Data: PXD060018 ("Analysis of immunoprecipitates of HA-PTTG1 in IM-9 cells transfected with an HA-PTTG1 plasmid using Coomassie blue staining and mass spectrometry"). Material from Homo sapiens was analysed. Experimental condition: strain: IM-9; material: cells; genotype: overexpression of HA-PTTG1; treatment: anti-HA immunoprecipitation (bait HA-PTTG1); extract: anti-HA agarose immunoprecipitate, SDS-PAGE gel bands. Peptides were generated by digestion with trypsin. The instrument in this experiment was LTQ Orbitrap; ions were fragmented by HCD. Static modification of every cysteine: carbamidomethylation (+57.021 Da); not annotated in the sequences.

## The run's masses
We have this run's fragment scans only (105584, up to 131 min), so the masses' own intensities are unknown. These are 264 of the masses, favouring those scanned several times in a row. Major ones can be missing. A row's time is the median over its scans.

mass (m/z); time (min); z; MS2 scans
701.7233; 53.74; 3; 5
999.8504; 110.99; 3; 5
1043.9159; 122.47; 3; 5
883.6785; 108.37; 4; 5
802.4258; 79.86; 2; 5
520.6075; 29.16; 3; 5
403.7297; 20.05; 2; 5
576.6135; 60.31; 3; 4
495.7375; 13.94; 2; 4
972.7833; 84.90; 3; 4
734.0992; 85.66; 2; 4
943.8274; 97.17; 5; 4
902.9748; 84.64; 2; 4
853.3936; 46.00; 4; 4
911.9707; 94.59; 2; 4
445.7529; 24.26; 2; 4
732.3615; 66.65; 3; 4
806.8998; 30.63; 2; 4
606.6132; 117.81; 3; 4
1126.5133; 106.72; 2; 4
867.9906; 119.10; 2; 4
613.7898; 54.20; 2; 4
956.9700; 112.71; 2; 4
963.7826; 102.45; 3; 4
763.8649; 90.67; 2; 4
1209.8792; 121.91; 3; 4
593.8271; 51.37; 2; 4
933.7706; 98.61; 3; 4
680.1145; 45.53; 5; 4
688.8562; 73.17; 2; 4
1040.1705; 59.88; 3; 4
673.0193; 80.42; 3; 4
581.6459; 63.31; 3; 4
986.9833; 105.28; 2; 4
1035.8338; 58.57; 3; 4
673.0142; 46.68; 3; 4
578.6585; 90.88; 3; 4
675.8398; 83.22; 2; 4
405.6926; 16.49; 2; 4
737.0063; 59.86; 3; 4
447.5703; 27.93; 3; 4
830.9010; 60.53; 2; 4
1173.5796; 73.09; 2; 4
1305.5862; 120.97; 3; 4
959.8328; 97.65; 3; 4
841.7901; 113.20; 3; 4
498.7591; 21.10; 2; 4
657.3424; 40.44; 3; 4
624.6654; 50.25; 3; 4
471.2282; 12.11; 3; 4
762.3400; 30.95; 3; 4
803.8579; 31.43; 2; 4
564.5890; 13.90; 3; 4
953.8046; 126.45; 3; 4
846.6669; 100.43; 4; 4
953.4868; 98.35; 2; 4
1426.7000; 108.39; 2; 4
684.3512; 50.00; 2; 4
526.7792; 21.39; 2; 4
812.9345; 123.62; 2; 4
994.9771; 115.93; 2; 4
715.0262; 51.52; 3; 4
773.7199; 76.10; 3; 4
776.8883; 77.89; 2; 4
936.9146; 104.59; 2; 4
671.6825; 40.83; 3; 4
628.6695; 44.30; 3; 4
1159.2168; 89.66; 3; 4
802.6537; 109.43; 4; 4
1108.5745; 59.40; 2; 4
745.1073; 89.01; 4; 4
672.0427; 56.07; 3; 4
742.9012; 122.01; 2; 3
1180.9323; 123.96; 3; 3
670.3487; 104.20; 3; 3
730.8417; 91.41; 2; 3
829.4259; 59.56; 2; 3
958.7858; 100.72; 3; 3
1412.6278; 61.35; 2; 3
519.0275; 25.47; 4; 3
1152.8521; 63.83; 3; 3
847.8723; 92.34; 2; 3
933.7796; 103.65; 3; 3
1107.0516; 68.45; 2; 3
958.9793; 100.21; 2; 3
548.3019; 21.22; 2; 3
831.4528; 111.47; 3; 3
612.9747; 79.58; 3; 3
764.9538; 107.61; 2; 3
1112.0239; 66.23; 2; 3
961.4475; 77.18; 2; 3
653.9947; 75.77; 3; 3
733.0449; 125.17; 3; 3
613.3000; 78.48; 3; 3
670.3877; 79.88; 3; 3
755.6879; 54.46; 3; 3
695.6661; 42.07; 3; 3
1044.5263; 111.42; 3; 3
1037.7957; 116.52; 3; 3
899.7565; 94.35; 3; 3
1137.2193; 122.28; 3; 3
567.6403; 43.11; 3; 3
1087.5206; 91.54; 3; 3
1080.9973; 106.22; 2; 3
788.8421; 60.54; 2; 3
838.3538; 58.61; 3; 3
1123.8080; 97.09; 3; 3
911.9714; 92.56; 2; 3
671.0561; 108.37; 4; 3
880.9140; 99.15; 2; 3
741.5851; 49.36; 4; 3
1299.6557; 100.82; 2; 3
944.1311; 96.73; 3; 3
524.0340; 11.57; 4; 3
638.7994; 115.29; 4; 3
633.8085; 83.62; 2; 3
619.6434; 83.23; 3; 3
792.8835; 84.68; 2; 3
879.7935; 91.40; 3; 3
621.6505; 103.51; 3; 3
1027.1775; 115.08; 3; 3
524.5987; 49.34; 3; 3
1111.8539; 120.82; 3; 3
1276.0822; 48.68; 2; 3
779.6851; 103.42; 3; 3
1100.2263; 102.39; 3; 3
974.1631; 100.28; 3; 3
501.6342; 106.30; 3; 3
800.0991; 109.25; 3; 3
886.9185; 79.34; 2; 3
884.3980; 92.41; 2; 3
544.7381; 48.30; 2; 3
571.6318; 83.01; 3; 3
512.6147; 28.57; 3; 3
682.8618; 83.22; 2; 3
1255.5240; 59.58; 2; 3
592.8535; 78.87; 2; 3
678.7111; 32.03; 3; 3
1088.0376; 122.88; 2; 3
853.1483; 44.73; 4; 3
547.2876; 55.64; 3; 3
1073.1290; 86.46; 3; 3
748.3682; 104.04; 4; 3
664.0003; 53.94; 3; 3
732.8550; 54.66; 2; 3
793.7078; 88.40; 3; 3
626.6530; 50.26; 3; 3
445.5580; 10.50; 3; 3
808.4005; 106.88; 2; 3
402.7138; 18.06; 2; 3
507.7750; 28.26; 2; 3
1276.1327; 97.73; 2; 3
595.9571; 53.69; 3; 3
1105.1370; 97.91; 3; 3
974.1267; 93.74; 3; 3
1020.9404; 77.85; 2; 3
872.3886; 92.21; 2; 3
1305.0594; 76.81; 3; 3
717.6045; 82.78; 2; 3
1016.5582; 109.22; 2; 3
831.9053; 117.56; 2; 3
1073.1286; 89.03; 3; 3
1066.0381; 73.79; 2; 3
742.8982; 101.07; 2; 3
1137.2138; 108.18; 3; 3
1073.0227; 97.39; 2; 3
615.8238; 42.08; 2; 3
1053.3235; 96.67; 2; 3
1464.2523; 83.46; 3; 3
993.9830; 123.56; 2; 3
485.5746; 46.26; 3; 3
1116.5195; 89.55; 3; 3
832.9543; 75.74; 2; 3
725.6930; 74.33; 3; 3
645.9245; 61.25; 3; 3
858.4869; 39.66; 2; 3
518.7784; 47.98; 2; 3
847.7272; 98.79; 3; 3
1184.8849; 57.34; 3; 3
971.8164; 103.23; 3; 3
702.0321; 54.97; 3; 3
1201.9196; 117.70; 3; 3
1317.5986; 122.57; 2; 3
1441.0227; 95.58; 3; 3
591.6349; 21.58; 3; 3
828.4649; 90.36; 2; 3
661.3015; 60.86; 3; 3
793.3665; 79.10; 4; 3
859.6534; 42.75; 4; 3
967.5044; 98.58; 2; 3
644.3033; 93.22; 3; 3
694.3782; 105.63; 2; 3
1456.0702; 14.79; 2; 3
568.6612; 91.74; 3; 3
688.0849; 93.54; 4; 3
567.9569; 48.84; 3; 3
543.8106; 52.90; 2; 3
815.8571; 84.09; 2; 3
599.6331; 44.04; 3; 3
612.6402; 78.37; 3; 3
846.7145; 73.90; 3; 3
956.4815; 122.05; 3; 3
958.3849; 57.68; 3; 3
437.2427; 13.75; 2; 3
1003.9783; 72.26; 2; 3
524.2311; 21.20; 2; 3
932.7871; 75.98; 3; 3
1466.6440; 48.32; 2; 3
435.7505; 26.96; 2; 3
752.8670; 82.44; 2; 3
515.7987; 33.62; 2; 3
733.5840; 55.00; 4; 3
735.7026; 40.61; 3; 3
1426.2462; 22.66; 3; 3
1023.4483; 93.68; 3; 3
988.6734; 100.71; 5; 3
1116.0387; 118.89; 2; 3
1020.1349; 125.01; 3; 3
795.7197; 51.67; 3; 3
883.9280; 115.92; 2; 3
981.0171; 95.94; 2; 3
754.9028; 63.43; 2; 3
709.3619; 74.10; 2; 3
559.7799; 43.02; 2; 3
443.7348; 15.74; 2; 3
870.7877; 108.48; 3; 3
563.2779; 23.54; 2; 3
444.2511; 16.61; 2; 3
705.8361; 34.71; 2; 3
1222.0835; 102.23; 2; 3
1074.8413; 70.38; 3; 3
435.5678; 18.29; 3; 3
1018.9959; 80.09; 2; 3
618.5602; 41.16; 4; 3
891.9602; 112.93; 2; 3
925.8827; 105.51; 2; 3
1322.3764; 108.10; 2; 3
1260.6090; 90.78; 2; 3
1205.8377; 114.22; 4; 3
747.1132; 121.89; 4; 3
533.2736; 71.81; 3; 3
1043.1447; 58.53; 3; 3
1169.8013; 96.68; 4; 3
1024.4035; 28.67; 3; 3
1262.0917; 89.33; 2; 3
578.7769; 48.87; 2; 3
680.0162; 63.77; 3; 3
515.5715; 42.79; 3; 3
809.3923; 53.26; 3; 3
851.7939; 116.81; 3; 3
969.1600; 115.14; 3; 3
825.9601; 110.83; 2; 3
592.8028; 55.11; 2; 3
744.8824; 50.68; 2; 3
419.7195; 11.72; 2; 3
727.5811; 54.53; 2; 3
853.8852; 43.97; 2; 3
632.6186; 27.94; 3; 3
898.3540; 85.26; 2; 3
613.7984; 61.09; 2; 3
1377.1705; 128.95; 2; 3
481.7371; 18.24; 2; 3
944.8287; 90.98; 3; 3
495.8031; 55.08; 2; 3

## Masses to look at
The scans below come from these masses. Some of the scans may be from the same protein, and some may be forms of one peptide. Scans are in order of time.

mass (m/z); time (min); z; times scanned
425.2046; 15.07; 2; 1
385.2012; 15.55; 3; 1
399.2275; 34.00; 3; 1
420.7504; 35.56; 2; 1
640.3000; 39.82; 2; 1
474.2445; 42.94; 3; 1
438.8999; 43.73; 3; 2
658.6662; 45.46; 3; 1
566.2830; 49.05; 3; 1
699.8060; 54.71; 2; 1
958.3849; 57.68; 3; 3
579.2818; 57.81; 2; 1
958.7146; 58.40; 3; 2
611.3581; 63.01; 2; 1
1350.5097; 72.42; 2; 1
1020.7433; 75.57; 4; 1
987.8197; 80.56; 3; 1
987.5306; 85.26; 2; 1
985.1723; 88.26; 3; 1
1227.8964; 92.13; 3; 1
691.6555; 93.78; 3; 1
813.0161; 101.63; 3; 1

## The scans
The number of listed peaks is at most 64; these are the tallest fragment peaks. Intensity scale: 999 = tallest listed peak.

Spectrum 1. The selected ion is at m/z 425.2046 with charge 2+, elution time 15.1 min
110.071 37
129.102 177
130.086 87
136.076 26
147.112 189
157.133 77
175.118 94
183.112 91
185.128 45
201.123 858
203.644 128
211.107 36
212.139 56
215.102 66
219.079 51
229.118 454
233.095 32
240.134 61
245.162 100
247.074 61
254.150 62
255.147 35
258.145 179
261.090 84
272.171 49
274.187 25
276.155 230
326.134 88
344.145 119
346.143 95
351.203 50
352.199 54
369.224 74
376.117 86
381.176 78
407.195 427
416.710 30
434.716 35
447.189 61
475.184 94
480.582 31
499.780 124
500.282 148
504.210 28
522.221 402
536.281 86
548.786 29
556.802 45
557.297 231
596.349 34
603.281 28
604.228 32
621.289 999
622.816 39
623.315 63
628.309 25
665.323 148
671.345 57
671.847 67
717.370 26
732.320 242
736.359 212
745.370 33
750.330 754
Proposed peptide: VEVDMEK (very high)
From: SWI/SNF-related matrix-associated actin-dependent regulator of chromatin subfamily E member 1 (SMARCE1, Q969G3) (or a close relative)
Labelled peaks:
  129.102 y1-H2O+
  130.086 y1-NH3+
  147.112 y1+
  201.123 a2+
  211.107 b2-H2O+
  215.102 internal VD
  219.079 internal DM-CO
  229.118 b2+
  233.095 internal ME-CO
  247.074 internal DM
  258.145 y2-H2O+
  261.090 internal ME
  276.155 y2+
  326.134 internal EVD-H2O
  344.145 internal EVD
  346.143 internal VDM
  376.117 internal DME
  407.195 y3+
  475.184 internal EVDM
  504.210 y4-H2O+
  522.221 y4+
  603.281 y5-H2O+
  621.289 y5+
  732.320 y6-H2O+
  750.330 y6+

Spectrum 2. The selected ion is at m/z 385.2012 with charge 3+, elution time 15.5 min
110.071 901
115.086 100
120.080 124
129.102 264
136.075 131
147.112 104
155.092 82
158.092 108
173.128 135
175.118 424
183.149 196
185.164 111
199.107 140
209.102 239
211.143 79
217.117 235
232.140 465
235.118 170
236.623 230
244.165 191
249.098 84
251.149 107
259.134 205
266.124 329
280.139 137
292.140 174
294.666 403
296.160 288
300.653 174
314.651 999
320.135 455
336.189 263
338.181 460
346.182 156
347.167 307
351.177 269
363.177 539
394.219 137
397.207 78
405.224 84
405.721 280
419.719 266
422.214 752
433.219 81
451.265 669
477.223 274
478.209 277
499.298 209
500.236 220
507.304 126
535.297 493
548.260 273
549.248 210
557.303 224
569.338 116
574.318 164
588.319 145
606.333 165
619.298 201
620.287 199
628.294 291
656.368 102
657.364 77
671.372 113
Proposed peptide: HAAAALAAMNGR (very high)
From: Cytotoxic granule associated RNA binding protein TIA1 (TIA1, P31483)
Labelled peaks:
  110.071 H immonium
  158.092 y1-NH3+
  175.118 y1+
  209.102 b2+
  232.140 y2+
  280.139 b3+
  294.666 b7-H2O++
  346.182 y3+
  351.177 b4+
  394.219 a5+
  422.214 b5+
  477.223 y4+
  507.304 a6+
  535.297 b6+
  548.260 y5+
  588.319 b7-H2O+
  606.333 b7+
  619.298 y6+

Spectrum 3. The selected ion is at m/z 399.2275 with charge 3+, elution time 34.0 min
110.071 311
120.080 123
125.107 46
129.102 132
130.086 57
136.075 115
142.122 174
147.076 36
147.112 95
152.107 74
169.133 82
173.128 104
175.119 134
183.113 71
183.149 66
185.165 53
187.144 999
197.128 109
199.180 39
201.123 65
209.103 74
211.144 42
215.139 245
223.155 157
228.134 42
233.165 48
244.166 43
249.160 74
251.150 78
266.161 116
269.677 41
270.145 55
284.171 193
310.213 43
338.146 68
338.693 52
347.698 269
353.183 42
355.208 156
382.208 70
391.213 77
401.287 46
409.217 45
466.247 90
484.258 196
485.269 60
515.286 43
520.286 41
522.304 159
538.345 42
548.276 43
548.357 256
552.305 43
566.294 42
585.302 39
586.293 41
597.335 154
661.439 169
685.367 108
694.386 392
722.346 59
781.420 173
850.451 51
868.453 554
Proposed peptide: LTISSPLEAHK (very high)
From: Splicing factor 3B subunit 3 (SF3B3, Q15393)
Labelled peaks:
  110.071 H immonium
  129.102 y1-H2O+
  130.086 y1-NH3+
  147.112 y1+
  173.128 internal IS-CO
  183.113 internal IS-H2O
  183.149 internal PL-CO
  187.144 a2+
  197.128 b2-H2O+
  201.123 internal IS
  209.103 internal AH
  211.144 internal PL
  215.139 b2+
  266.161 y2-H2O+
  284.171 y2+
  310.213 b3-H2O+
  338.146 internal EAH
  338.693 y6-H2O++
  347.698 y6++
  355.208 y3+
  382.208 y7-H2O++
  391.213 y7++
  597.335 y5+
  694.386 y6+
  781.420 y7+
  850.451 y8-H2O+
  868.453 y8+

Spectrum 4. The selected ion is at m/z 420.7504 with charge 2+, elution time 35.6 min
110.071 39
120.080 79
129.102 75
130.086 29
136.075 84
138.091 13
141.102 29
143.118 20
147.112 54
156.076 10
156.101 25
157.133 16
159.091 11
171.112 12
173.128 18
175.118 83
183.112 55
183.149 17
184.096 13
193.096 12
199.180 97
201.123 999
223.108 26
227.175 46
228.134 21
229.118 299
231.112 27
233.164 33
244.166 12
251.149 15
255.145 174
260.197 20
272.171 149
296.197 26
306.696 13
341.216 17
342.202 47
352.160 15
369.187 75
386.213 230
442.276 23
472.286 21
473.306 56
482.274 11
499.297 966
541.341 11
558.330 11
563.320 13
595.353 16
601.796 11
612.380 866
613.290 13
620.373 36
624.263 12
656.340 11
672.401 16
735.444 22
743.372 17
Proposed peptide: DLILNPR (moderate)
From: Splicing factor 3B subunit 3 (SF3B3, Q15393), if the peptide is right
Labelled peaks:
  175.118 y1+
  199.180 internal LI-CO
  201.123 a2+
  227.175 internal LI
  228.134 internal LN
  229.118 b2+
  255.145 y2-NH3+
  272.171 y2+
  306.696 y5++
  341.216 internal ILN
  342.202 b3+
  369.187 y3-NH3+
  386.213 y3+
  482.274 y4-NH3+
  499.297 y4+
  595.353 y5-NH3+
  612.380 y5+

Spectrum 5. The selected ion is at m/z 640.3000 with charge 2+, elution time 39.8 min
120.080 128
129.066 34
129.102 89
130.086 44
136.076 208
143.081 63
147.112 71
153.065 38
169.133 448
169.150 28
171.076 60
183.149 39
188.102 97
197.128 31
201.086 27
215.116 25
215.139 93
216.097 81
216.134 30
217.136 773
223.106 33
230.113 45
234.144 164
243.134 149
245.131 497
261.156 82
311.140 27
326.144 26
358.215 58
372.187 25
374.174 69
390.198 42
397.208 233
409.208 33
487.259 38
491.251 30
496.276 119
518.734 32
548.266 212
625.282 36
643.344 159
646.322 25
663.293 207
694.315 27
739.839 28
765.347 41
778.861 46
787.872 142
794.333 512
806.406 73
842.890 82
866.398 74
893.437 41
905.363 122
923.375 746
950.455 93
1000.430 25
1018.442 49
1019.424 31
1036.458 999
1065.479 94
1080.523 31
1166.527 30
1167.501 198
Proposed peptide: NTNGSYFVYSK (very high)
Labelled peaks:
  120.080 F immonium
  129.102 y1-H2O+
  130.086 y1-NH3+
  136.076 Y immonium
  147.112 y1+
  188.102 a2+
  216.097 b2+
  216.134 y2-H2O+
  234.144 y2+
  397.208 y3+
  496.276 y4+
  643.344 y5+
  806.406 y6+
  893.437 y7+
  950.455 y8+

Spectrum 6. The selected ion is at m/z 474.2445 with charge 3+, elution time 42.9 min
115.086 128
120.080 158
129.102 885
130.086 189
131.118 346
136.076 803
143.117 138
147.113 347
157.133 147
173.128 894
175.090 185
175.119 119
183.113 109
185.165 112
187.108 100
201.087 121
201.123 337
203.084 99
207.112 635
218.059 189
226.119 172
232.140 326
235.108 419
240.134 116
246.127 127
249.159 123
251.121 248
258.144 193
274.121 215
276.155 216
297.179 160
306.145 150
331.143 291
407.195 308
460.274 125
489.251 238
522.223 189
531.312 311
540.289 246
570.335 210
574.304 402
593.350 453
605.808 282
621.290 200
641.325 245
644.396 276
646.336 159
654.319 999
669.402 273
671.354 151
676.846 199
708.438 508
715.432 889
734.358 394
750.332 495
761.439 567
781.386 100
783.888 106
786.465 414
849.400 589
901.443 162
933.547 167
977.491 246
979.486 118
Against scan 1, the neutral mass is about 571.32 Da heavier. Recurring here: that scan's y1+, y2+, y3+, y4+, y5+ and y6+.
Proposed peptide: LCGLKVEVDMEK (very high)
From: SWI/SNF-related matrix-associated actin-dependent regulator of chromatin subfamily E member 1 (SMARCE1, Q969G3)
Labelled peaks:
  129.102 y1-H2O+
  130.086 y1-NH3+
  147.113 y1+
  246.127 a2+
  258.144 y2-H2O+
  274.121 b2+
  276.155 y2+
  331.143 b3+
  407.195 y3+
  489.251 y8++
  522.223 y4+
  574.304 y10++
  621.290 y5+
  654.319 y11++
  750.332 y6+
  849.400 y7+
  977.491 y8+

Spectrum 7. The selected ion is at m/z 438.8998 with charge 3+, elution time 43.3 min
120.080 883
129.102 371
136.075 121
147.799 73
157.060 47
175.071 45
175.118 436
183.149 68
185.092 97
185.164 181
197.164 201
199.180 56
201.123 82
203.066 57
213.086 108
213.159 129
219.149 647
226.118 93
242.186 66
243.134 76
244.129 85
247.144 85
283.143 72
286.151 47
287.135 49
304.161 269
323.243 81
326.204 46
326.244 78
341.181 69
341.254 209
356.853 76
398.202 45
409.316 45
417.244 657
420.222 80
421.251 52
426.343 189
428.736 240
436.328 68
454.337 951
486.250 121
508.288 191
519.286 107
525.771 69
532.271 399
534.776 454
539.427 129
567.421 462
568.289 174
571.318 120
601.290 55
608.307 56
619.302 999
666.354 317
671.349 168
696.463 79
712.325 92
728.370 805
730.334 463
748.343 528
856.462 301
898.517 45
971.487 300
Proposed peptide: VFPDKGYSFVR (very high)
From: Cytotoxic granule associated RNA binding protein TIA1 (TIA1, P31483)
Labelled peaks:
  120.080 F immonium
  136.075 Y immonium
  175.118 y1+
  219.149 a2+
  247.144 b2+
  341.181 internal PDK
  356.853 y9+++
  398.202 internal PDKG
  420.222 y7-NH3++
  421.251 y3+
  428.736 y7++
  486.250 y8++
  508.288 y4+
  525.771 y9-H2O++
  534.776 y9++
  608.307 y10++
  671.349 y5+
  728.370 y6+
  856.462 y7+
  971.487 y8+

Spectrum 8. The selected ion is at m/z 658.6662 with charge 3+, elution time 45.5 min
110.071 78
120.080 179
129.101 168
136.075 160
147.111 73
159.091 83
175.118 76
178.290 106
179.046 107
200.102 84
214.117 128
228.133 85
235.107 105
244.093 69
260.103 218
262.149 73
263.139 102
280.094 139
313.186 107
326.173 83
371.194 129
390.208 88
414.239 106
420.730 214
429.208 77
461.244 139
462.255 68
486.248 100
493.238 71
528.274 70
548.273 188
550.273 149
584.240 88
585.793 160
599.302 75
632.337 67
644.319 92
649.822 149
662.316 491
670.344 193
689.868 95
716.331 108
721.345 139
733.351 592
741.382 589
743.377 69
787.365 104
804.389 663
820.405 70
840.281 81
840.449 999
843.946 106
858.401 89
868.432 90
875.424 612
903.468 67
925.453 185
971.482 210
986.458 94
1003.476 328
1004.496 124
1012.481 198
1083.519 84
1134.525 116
Proposed peptide: KAQEAAAAVMQAAANSAQSR (very high)
From: AT-rich interactive domain-containing protein 1B (ARID1B, Q8NFD5)
Labelled peaks:
  175.118 y1+
  200.102 internal AQ
  214.117 internal AAA
  260.103 internal MQ
  262.149 y2+
  313.186 internal AAAV
  371.194 b8++
  390.208 y3+
  420.730 b9++
  429.208 y9-H2O++
  461.244 y4+
  486.248 b10++
  493.238 y10-H2O++
  528.274 b5+
  548.273 y5+
  550.273 b11++
  585.793 b12++
  599.302 b6+
  662.316 y6+
  670.344 b7+
  716.331 y7-NH3+
  733.351 y7+
  741.382 b8+
  787.365 y8-NH3+
  804.389 y8+
  840.449 b9+
  858.401 y9-NH3+
  875.424 y9+
  971.482 b10+
  986.458 y10-NH3+
  1003.476 y10+
  1134.525 y11+

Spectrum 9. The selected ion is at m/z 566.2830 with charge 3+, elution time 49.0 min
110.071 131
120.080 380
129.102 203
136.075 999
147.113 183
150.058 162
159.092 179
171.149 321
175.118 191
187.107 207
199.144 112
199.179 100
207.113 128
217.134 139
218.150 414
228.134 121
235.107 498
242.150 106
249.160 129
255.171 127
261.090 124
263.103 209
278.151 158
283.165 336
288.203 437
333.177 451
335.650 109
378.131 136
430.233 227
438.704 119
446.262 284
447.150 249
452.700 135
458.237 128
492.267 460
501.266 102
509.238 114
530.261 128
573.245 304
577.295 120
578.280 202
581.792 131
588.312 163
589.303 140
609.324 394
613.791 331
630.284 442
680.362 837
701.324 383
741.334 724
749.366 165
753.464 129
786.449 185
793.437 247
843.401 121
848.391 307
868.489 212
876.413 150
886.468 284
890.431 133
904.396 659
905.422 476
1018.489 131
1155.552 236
Proposed peptide: AYHNSPAYLAYIN(+0.98)AK (very high)
From: SWI/SNF-related matrix-associated actin-dependent regulator of chromatin subfamily E member 1 (SMARCE1, Q969G3)
Labelled peaks:
  110.071 H immonium
  129.102 y1-H2O+
  136.075 Y immonium
  147.113 y1+
  207.113 a2+
  218.150 y2+
  235.107 b2+
  333.177 y3+
  335.650 b6++
  446.262 y4+
  452.700 b8++
  509.238 b9++
  573.245 b5+
  609.324 y5+
  680.362 y6+
  741.334 b7+
  793.437 y7+
  904.396 b8+

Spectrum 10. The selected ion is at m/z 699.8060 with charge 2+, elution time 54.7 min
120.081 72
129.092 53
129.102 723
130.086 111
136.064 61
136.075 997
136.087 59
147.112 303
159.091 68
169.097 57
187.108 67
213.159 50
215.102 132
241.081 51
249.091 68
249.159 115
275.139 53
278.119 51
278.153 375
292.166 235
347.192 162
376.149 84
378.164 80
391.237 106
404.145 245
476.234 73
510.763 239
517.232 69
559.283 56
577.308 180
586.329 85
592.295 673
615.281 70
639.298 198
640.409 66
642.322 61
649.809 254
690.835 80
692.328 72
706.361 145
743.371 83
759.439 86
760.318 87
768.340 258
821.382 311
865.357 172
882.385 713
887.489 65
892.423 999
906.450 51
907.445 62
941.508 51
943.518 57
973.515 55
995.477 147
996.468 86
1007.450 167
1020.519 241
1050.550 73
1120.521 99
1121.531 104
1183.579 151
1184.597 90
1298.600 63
Proposed peptide: (-17.03)-QEYLNEYEAEK (very high)
From: SWI/SNF-related matrix-associated actin-dependent regulator of chromatin subfamily E member 1 (SMARCE1, Q969G3)
Labelled peaks:
  129.102 y1-H2O+
  130.086 y1-NH3+
  136.075 Y immonium
  147.112 y1+
  241.081 b2+
  347.192 y3+
  376.149 a3+
  404.145 b3+
  476.234 y4+
  517.232 b4+
  639.298 y5+
  760.318 b6+
  768.340 y6+
  865.357 y7-NH3+
  882.385 y7+
  995.477 y8+

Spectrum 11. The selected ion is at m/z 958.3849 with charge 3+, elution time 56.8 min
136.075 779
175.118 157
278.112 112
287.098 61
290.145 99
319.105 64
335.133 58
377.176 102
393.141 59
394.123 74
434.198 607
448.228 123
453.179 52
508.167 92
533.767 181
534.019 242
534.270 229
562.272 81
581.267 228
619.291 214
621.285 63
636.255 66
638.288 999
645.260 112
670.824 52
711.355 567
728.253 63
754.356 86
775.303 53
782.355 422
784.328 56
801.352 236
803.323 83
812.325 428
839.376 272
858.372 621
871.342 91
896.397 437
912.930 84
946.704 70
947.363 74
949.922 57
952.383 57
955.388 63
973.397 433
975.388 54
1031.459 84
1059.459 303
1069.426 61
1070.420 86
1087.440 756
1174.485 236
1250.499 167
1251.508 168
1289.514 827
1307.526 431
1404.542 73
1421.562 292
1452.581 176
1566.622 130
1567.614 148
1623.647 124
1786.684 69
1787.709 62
Proposed peptide: RGAYGGGYGGYDDYNGYNDGYGFGSDR (very high)
From: Heterogeneous nuclear ribonucleoprotein H (HNRNPH1, P31943)
Labelled peaks:
  136.075 Y immonium
  175.118 y1+
  278.112 internal YN
  287.098 internal NDG
  290.145 y2+
  335.133 internal YNG
  377.176 y3+
  393.141 internal DYN
  394.123 internal YDD
  434.198 y4+
  448.228 b4+
  508.167 internal DDYN
  562.272 b6+
  581.267 y5+
  619.291 b7+
  636.255 b13-H2O++
  638.288 y6+
  645.260 b13++
  754.356 a8+
  775.303 b15-NH3++
  782.355 b8+
  784.328 y7-NH3+
  801.352 y7+
  803.323 b16-H2O++
  812.325 b16++
  839.376 b9+
  858.372 y8+
  896.397 b10+
  952.383 prec-H2O+++
  955.388 y9-H2O+
  973.397 y9+
  1031.459 a11+
  1059.459 b11+
  1069.426 y10-H2O+
  1070.420 y10-NH3+
  1087.440 y10+
  1174.485 b12+
  1250.499 y11+
  1251.508 y11+ iso1
  1289.514 b13+
  1307.526 y12+
  1404.542 y13-NH3+
  1421.562 y13+
  1452.581 b14+
  1566.622 b15+
  1567.614 y14-NH3+
  1623.647 b16+

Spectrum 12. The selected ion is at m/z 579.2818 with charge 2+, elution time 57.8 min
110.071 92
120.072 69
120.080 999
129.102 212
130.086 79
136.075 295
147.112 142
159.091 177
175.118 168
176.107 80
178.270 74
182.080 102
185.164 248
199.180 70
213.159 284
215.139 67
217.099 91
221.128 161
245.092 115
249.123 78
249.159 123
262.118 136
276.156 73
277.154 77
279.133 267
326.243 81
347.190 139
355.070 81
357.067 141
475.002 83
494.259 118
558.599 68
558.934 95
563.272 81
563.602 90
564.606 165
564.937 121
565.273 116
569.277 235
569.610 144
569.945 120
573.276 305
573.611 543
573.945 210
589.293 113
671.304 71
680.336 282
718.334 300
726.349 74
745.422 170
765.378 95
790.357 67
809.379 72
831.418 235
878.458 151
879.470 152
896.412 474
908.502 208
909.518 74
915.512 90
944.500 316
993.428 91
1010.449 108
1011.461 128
Proposed peptide: not identified

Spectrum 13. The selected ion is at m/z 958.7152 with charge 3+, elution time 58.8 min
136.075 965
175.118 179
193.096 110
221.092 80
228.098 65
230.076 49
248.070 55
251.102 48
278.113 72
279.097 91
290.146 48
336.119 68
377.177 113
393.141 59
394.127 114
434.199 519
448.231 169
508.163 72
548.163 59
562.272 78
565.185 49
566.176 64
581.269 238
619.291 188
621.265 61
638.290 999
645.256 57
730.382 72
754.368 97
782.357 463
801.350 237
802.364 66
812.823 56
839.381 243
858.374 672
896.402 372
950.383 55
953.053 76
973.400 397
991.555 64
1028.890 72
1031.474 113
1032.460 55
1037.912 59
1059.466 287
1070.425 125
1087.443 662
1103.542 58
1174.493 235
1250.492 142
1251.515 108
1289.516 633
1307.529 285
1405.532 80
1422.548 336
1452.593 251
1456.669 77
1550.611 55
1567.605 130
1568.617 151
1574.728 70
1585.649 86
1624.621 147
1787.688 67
Relative to scan 11, this peptide measures about 0.99 Da heavier. The peaks in common include that scan's y5+, y6+, y7+, y8+, y9+, y10+, y11+ and y12+. Shifted by that mass, divided by the ion's charge: scan 11's b15+ to 1567.605, b16+ to 1624.621, b16++ to 812.823, y13+ to 1422.548.
Proposed peptide: RGAYGGGYGGYDDYN(+0.98)GYNDGYGFGSDR (very high)
From: Heterogeneous nuclear ribonucleoprotein H (HNRNPH1, P31943)
Labelled peaks:
  136.075 Y immonium
  175.118 y1+
  193.096 internal YG-CO
  221.092 internal YG
  230.076 internal ND
  251.102 internal YD-CO
  278.113 internal YN
  279.097 internal YD
  290.146 y2+
  336.119 internal GYD
  377.177 y3+
  393.141 internal YND
  394.127 internal YDD
  434.199 y4+
  448.231 b4+
  562.272 b6+
  581.269 y5+
  619.291 b7+
  621.265 y6-NH3+
  638.290 y6+
  645.256 b13++
  782.357 b8+
  801.350 y7+
  812.823 b16++
  839.381 b9+
  858.374 y8+
  896.402 b10+
  953.053 prec-NH3+++
  973.400 y9+
  1028.890 b20-NH3++
  1031.474 a11+
  1059.466 b11+
  1070.425 y10-NH3+
  1087.443 y10+
  1174.493 b12+
  1250.492 y11+
  1289.516 b13+
  1307.529 y12+
  1405.532 y13-NH3+
  1422.548 y13+
  1452.593 b14+
  1567.605 b15+
  1568.617 b15+ iso1
  1624.621 b16+
  1787.688 b17+

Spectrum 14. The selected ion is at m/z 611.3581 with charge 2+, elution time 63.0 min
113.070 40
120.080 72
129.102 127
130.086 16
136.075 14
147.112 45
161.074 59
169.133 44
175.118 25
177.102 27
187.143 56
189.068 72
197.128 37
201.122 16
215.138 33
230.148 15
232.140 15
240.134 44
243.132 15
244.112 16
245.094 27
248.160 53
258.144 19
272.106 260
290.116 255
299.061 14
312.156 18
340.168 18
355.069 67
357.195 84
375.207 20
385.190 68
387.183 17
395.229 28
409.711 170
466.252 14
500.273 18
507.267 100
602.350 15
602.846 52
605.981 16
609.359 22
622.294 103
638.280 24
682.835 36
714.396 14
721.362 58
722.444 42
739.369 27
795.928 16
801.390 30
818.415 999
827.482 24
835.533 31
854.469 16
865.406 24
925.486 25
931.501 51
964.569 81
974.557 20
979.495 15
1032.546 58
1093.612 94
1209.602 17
Proposed peptide: VGTELLSLVYK (high)
From: DNA-dependent protein kinase catalytic subunit (PRKDC, P78527)
Labelled peaks:
  129.102 a2+
  130.086 y1-NH3+
  136.075 Y immonium
  147.112 y1+
  230.148 a3+
  240.134 b3-H2O+
  258.144 b3+
  387.183 b4+
  500.273 b5+
  602.350 prec-H2O++
  602.846 prec-NH3++
  609.359 y5+
  722.444 y6+
  835.533 y7+
  964.569 y8+

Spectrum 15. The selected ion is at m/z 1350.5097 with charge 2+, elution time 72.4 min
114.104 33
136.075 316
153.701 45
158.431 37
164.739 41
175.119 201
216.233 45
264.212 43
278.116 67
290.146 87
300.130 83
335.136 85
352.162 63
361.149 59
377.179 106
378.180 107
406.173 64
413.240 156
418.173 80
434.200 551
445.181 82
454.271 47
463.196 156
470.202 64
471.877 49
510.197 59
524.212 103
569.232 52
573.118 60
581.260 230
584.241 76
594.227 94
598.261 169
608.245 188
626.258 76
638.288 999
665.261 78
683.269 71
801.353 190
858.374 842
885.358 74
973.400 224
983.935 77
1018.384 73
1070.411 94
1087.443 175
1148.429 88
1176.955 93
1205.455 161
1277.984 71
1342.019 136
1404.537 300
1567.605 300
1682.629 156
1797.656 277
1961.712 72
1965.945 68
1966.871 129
Compared with scan 11, the neutral mass is about 173.13 Da lighter. Shared peaks include that scan's y3+, y4+, y5+, y6+, y7+, y8+, y9+ and y10+.
Proposed peptide: GAYGGGYGGYDDYN(-17.03)GYNDGYGFGSDR (moderate)
From: Heterogeneous nuclear ribonucleoprotein H (HNRNPH1, P31943), if the peptide is right
Labelled peaks:
  136.075 Y immonium
  175.119 y1+
  290.146 y2+
  335.136 internal GYN
  377.179 y3+
  378.180 a5+
  406.173 b5+
  434.200 y4+
  445.181 b6-H2O+
  463.196 b6+
  581.260 y5+
  598.261 a7+
  608.245 b7-H2O+
  626.258 b7+
  638.288 y6+
  665.261 b8-H2O+
  683.269 b8+
  801.353 y7+
  858.374 y8+
  885.358 b10-H2O+
  973.400 y9+
  1018.384 b11+
  1070.411 y10-NH3+
  1087.443 y10+
  1277.984 y24-NH3++
  1404.537 y13+
  1567.605 y14+
  1682.629 y15+
  1797.656 y16+

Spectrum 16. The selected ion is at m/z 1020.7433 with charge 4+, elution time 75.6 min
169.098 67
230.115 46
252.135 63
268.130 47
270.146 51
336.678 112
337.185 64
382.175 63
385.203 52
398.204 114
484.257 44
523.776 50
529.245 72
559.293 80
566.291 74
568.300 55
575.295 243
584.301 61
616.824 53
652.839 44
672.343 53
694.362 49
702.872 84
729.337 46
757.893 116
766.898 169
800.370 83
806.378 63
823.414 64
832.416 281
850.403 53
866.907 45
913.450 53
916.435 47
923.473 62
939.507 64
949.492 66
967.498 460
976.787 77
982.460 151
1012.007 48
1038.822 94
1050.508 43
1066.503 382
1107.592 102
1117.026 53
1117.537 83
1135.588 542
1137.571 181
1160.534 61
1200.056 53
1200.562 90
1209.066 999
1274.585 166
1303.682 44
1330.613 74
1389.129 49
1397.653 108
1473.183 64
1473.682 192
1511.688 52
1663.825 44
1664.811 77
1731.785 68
Proposed peptide: RPSYAPPPTPAPATQMPSTPGFVGYNPYSHLAYNNYR (very high)
From: SWI/SNF-related matrix-associated actin-dependent regulator of chromatin subfamily E member 1 (SMARCE1, Q969G3)
Labelled peaks:
  169.098 internal AP
  230.115 internal TQ
  252.135 internal TPA-H2O
  270.146 internal TPA
  336.678 b6++
  337.185 internal PAPA
  385.203 b7++
  398.204 internal PATQ
  484.257 b9++
  523.776 b10-H2O++
  529.245 internal PATQM
  559.293 b11-H2O++
  566.291 internal PAPATQ
  568.300 b11++
  575.295 b5+
  616.824 b12++
  672.343 b6+
  694.362 b14-NH3++
  702.872 b14++
  729.337 y5+
  757.893 b15-H2O++
  766.898 b15++
  800.370 y6+
  806.378 y21+++
  823.414 b16-H2O++
  832.416 b16++
  913.450 y7+
  939.507 a9+
  949.492 b9-H2O+
  967.498 b9+
  982.460 y26+++
  1050.508 y8+
  1066.503 y18++
  1107.592 a11+
  1117.026 y19++
  1117.537 y19++ iso1
  1135.588 b11+
  1160.534 y20++
  1200.056 y21-H2O++
  1200.562 y21-NH3++
  1209.066 y21++
  1274.585 y22++
  1303.682 b13+
  1389.129 y24++
  1397.653 y11+
  1473.183 y26++
  1473.682 y26++ iso1
  1511.688 y12+
  1663.825 b16+
  1731.785 y14+

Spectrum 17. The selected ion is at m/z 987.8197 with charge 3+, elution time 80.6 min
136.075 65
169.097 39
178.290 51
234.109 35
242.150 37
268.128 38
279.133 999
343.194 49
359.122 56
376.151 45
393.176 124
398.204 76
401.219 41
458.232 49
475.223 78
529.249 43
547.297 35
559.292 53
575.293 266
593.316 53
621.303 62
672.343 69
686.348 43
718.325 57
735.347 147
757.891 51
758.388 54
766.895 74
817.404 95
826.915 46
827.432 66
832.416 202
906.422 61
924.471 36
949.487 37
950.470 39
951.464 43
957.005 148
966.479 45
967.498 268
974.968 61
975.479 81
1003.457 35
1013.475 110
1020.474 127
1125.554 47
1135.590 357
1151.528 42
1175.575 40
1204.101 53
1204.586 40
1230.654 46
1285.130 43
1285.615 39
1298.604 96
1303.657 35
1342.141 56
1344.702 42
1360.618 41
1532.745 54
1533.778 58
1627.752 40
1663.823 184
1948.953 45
Against scan 16, this peptide measures about 1118.51 Da lighter. The peaks in common include scan 16's b5+, b6+, b9+, b11+, b15++, b16+ and b16++. Shifted by that mass: that scan's y12+ to 393.176 (y3+ here).
Proposed peptide: RPSYAPPPTPAPATQMPSTPGFVGYNPY (high)
From: SWI/SNF-related matrix-associated actin-dependent regulator of chromatin subfamily E member 1 (SMARCE1, Q969G3)
Labelled peaks:
  136.075 Y immonium
  169.097 internal AP
  279.133 y2+
  376.151 y3-NH3+
  393.176 y3+
  398.204 internal PATQ
  401.219 internal PGFV
  547.297 a5+
  559.292 b11-H2O++
  575.293 b5+
  621.303 internal PGFVGY
  672.343 b6+
  757.891 b15-H2O++
  758.388 b15-NH3++
  766.895 b15++
  832.416 b16++
  949.487 b9-H2O+
  950.470 b9-NH3+
  967.498 b9+
  1013.475 y9+
  1125.554 b22++
  1135.590 b11+
  1285.130 b25++
  1298.604 y12+
  1342.141 b26++
  1663.823 b16+
  1948.953 b19+

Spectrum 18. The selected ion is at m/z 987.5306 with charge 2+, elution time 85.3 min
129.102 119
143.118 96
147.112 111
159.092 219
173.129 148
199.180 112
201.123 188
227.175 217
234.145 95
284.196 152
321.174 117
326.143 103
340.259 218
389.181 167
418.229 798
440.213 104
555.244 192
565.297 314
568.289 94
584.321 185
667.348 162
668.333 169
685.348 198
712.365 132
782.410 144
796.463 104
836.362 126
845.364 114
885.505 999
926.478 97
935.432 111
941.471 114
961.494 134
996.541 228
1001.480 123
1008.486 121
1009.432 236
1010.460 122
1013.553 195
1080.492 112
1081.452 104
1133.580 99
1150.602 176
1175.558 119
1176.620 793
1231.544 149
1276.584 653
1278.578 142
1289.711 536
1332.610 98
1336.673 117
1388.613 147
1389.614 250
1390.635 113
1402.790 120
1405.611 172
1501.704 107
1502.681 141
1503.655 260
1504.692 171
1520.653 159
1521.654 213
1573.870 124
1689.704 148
Proposed peptide: SLAEGNLLYQPQLDTLKA (high)
From: Vacuolar protein sorting-associated protein 37B (VPS37B, Q9H9H4)
Labelled peaks:
  173.129 a2+
  201.123 b2+
  389.181 internal YQP
  440.213 b5-H2O+
  555.244 b6-NH3+
  667.348 b7-H2O+
  668.333 b7-NH3+
  685.348 b7+
  885.505 y8+
  961.494 b9+
  996.541 y9-NH3+
  1013.553 y9+
  1176.620 y10+
  1289.711 y11+
  1402.790 y12+
  1573.870 y14+

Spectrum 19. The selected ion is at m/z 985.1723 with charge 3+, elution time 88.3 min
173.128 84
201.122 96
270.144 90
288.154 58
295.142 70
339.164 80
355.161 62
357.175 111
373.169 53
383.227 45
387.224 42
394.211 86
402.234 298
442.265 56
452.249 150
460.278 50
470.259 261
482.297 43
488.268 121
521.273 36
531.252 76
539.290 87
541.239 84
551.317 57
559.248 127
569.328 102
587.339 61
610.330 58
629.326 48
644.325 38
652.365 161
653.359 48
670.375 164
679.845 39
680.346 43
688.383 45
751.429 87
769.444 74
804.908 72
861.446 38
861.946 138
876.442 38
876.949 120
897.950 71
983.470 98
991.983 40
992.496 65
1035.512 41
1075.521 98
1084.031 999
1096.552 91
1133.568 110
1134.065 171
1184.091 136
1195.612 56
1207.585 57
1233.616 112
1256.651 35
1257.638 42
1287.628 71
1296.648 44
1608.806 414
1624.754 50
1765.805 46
Proposed peptide: SLSSLVTVPSSTWPSQTVICNVAHPASK (very high)
Labelled peaks:
  173.128 a2+
  201.122 b2+
  270.144 b3-H2O+
  288.154 b3+
  357.175 b4-H2O+
  373.169 internal PSST
  387.224 internal SSLV
  402.234 y4+
  442.265 internal QTVI
  470.259 b5-H2O+
  488.268 b5+
  521.273 y5-H2O+
  539.290 y5+
  559.248 internal PSSTW
  569.328 b6-H2O+
  587.339 b6+
  610.330 y6+
  670.375 b7-H2O+
  688.383 b7+
  769.444 b8-H2O+
  804.908 y15++
  897.950 y16++
  983.470 y9+
  991.983 y18++
  1035.512 y19++
  1075.521 y20-NH3++
  1084.031 y20++
  1096.552 y10+
  1133.568 y21++
  1134.065 y21++ iso1
  1184.091 y22++
  1195.612 y11+
  1233.616 y23++
  1296.648 y12+
  1608.806 y15+

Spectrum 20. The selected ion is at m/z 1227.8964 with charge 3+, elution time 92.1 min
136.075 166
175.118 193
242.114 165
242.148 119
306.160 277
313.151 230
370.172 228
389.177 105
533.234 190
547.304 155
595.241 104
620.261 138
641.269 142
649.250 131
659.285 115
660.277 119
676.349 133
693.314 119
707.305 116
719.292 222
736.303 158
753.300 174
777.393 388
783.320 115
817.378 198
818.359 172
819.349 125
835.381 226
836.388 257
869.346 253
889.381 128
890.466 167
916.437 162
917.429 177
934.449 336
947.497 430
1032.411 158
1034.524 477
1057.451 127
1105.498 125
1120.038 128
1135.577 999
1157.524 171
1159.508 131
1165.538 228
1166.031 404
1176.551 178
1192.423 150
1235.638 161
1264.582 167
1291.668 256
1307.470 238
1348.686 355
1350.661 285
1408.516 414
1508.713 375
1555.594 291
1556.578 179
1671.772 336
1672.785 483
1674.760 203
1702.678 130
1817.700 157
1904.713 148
Proposed peptide: QLSYDEVVNQSSPSNCTVYCGGVTSGLTEQLMR with an M+2 precursor (high) / QLSYDEVVNQSSPSN(+0.98)CTVYCGGVTSGLTEQLMR with an M+1 precursor (very low)
Deamidation and a 13C precursor both add about 1 Da.
From: Cytotoxic granule associated RNA binding protein TIA1 (TIA1, P31483)
Labelled peaks (best match):
  136.075 Y immonium
  175.118 y1+
  242.148 b2+
  306.160 y2+
  547.304 y4+
  659.285 internal PSNCTV
  676.349 y5+
  719.292 b6-NH3+
  736.303 b6+
  777.393 y6+
  817.378 b7-H2O+
  818.359 b7-NH3+
  835.381 b7+
  836.388 y15++
  890.466 y7+
  916.437 b8-H2O+
  917.429 b8-NH3+
  934.449 b8+
  947.497 y8+
  1034.524 y9+
  1135.577 y10+
  1159.508 b10-NH3+
  1165.538 y21++
  1166.031 y21++ iso1
  1176.551 b10+
  1291.668 y12+
  1348.686 y13+
  1508.713 y14+
  1671.772 y15+
  1672.785 y15+ iso1

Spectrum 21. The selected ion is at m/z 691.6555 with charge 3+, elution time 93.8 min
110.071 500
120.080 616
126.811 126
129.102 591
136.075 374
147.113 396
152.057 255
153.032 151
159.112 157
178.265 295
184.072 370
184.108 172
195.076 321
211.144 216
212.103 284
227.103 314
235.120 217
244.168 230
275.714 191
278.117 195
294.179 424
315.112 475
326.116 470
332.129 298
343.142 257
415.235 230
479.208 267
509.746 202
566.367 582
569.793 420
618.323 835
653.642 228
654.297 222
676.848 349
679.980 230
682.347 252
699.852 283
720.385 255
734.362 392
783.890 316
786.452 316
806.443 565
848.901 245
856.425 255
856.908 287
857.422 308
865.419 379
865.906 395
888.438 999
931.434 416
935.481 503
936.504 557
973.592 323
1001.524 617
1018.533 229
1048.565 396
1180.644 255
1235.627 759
Proposed peptide: NPMEAMYPHIFYFHFK with an M+1 precursor (very high)
From: DNA dC->dU-editing enzyme APOBEC-3F (APOBEC3F, Q8IUX4) (or a close relative)
Labelled peaks:
  110.071 H immonium
  120.080 F immonium
  129.102 y1-H2O+
  136.075 Y immonium
  147.113 y1+
  184.108 a2+
  195.076 b2-NH3+
  212.103 b2+
  235.120 internal PH
  294.179 y2+
  326.116 b3-NH3+
  332.129 internal MEA
  343.142 b3+
  569.793 y8++
  618.323 y9++
  699.852 y10++
  856.908 y13-NH3++
  865.419 y13++
  888.438 y6+
  1001.524 y7+
  1235.627 y9+

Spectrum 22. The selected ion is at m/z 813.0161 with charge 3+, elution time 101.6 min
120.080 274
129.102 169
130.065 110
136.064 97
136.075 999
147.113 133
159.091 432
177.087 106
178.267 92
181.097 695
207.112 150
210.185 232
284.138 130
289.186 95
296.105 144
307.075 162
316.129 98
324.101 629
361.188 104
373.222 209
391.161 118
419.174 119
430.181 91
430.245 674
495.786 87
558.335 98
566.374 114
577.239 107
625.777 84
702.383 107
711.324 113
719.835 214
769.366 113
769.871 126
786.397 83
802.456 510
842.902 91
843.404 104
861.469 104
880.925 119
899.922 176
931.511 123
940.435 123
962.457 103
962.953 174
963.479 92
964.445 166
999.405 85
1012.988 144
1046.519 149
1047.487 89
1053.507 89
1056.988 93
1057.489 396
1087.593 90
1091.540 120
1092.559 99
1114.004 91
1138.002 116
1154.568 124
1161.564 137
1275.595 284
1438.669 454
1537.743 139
Proposed peptide: YCWENFVYNDDEPFKPWK (high)
From: DNA dC->dU-editing enzyme APOBEC-3F (APOBEC3F, Q8IUX4)
Labelled peaks:
  120.080 F immonium
  129.102 y1-H2O+
  136.075 Y immonium
  147.113 y1+
  159.091 W immonium
  207.112 y3-NH3++
  284.138 internal PW
  296.105 a2+
  316.129 internal WE
  324.101 b2+
  361.188 internal NFV
  373.222 internal PFK
  391.161 internal ENF
  430.245 y3+
  558.335 y4+
  577.239 internal WENF
  711.324 y11-NH3++
  719.835 y11++
  769.366 y12++
  769.871 y12++ iso1
  802.456 y6+
  842.902 y13++
  843.404 y13++ iso1
  899.922 y14++
  931.511 y7+
  964.445 y15++
  999.405 b7+
  1046.519 y8+
  1057.489 y16++
  1161.564 y9+
  1275.595 y10+
  1438.669 y11+
  1537.743 y12+

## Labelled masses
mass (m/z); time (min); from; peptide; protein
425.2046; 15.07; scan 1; VEVDMEK; SMARCE1 (or a close relative)
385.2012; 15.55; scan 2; HAAAALAAMNGR; TIA1
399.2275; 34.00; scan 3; LTISSPLEAHK; SF3B3
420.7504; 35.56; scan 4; DLILNPR (uncertain); SF3B3, if the peptide is right
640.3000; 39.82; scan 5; NTNGSYFVYSK; -
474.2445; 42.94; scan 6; LCGLKVEVDMEK; SMARCE1
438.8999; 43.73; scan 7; VFPDKGYSFVR; TIA1
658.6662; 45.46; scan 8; KAQEAAAAVMQAAANSAQSR; ARID1B
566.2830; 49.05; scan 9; AYHNSPAYLAYIN(+0.98)AK; SMARCE1
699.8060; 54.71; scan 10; (-17.03)-QEYLNEYEAEK; SMARCE1
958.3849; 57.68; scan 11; RGAYGGGYGGYDDYNGYNDGYGFGSDR; HNRNPH1
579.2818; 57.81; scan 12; unknown; -
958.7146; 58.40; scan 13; RGAYGGGYGGYDDYN(+0.98)GYNDGYGFGSDR; HNRNPH1
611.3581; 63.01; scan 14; VGTELLSLVYK; PRKDC
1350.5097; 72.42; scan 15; GAYGGGYGGYDDYN(-17.03)GYNDGYGFGSDR (uncertain); HNRNPH1, if the peptide is right
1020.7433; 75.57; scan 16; RPSYAPPPTPAPATQMPSTPGFVGYNPYSHLAYNNYR; SMARCE1
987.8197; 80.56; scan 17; RPSYAPPPTPAPATQMPSTPGFVGYNPY; SMARCE1
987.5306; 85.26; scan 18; SLAEGNLLYQPQLDTLKA; VPS37B
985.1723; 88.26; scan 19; SLSSLVTVPSSTWPSQTVICNVAHPASK; -
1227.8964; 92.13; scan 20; QLSYDEVVNQSSPSNCTVYCGGVTSGLTEQLMR with an M+2 precursor; TIA1
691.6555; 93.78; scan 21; NPMEAMYPHIFYFHFK with an M+1 precursor; APOBEC3F (or a close relative)
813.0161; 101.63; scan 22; YCWENFVYNDDEPFKPWK; APOBEC3F

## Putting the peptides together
- Scans 1, 6, 9, 10, 16 and 17: 6 peptides of SWI/SNF-related matrix-associated actin-dependent regulator of chromatin subfamily E member 1 (SMARCE1, Q969G3). These scans cover residues 4-40, 113-123, 132-146 and 273-284 of its 411 residues. 1 of the peptides could also come from a close relative.
- Scans 2, 7 and 20: 3 peptides of Cytotoxic granule associated RNA binding protein TIA1 (TIA1, P31483). These scans cover residues 58-69, 199-231 and 245-255 of its 386 residues.
- Scans 21 and 22: 2 peptides of DNA dC->dU-editing enzyme APOBEC-3F (APOBEC3F, Q8IUX4). These scans cover residues 190-205 and 338-355 of its 373 residues. 1 of the peptides could also come from a close relative.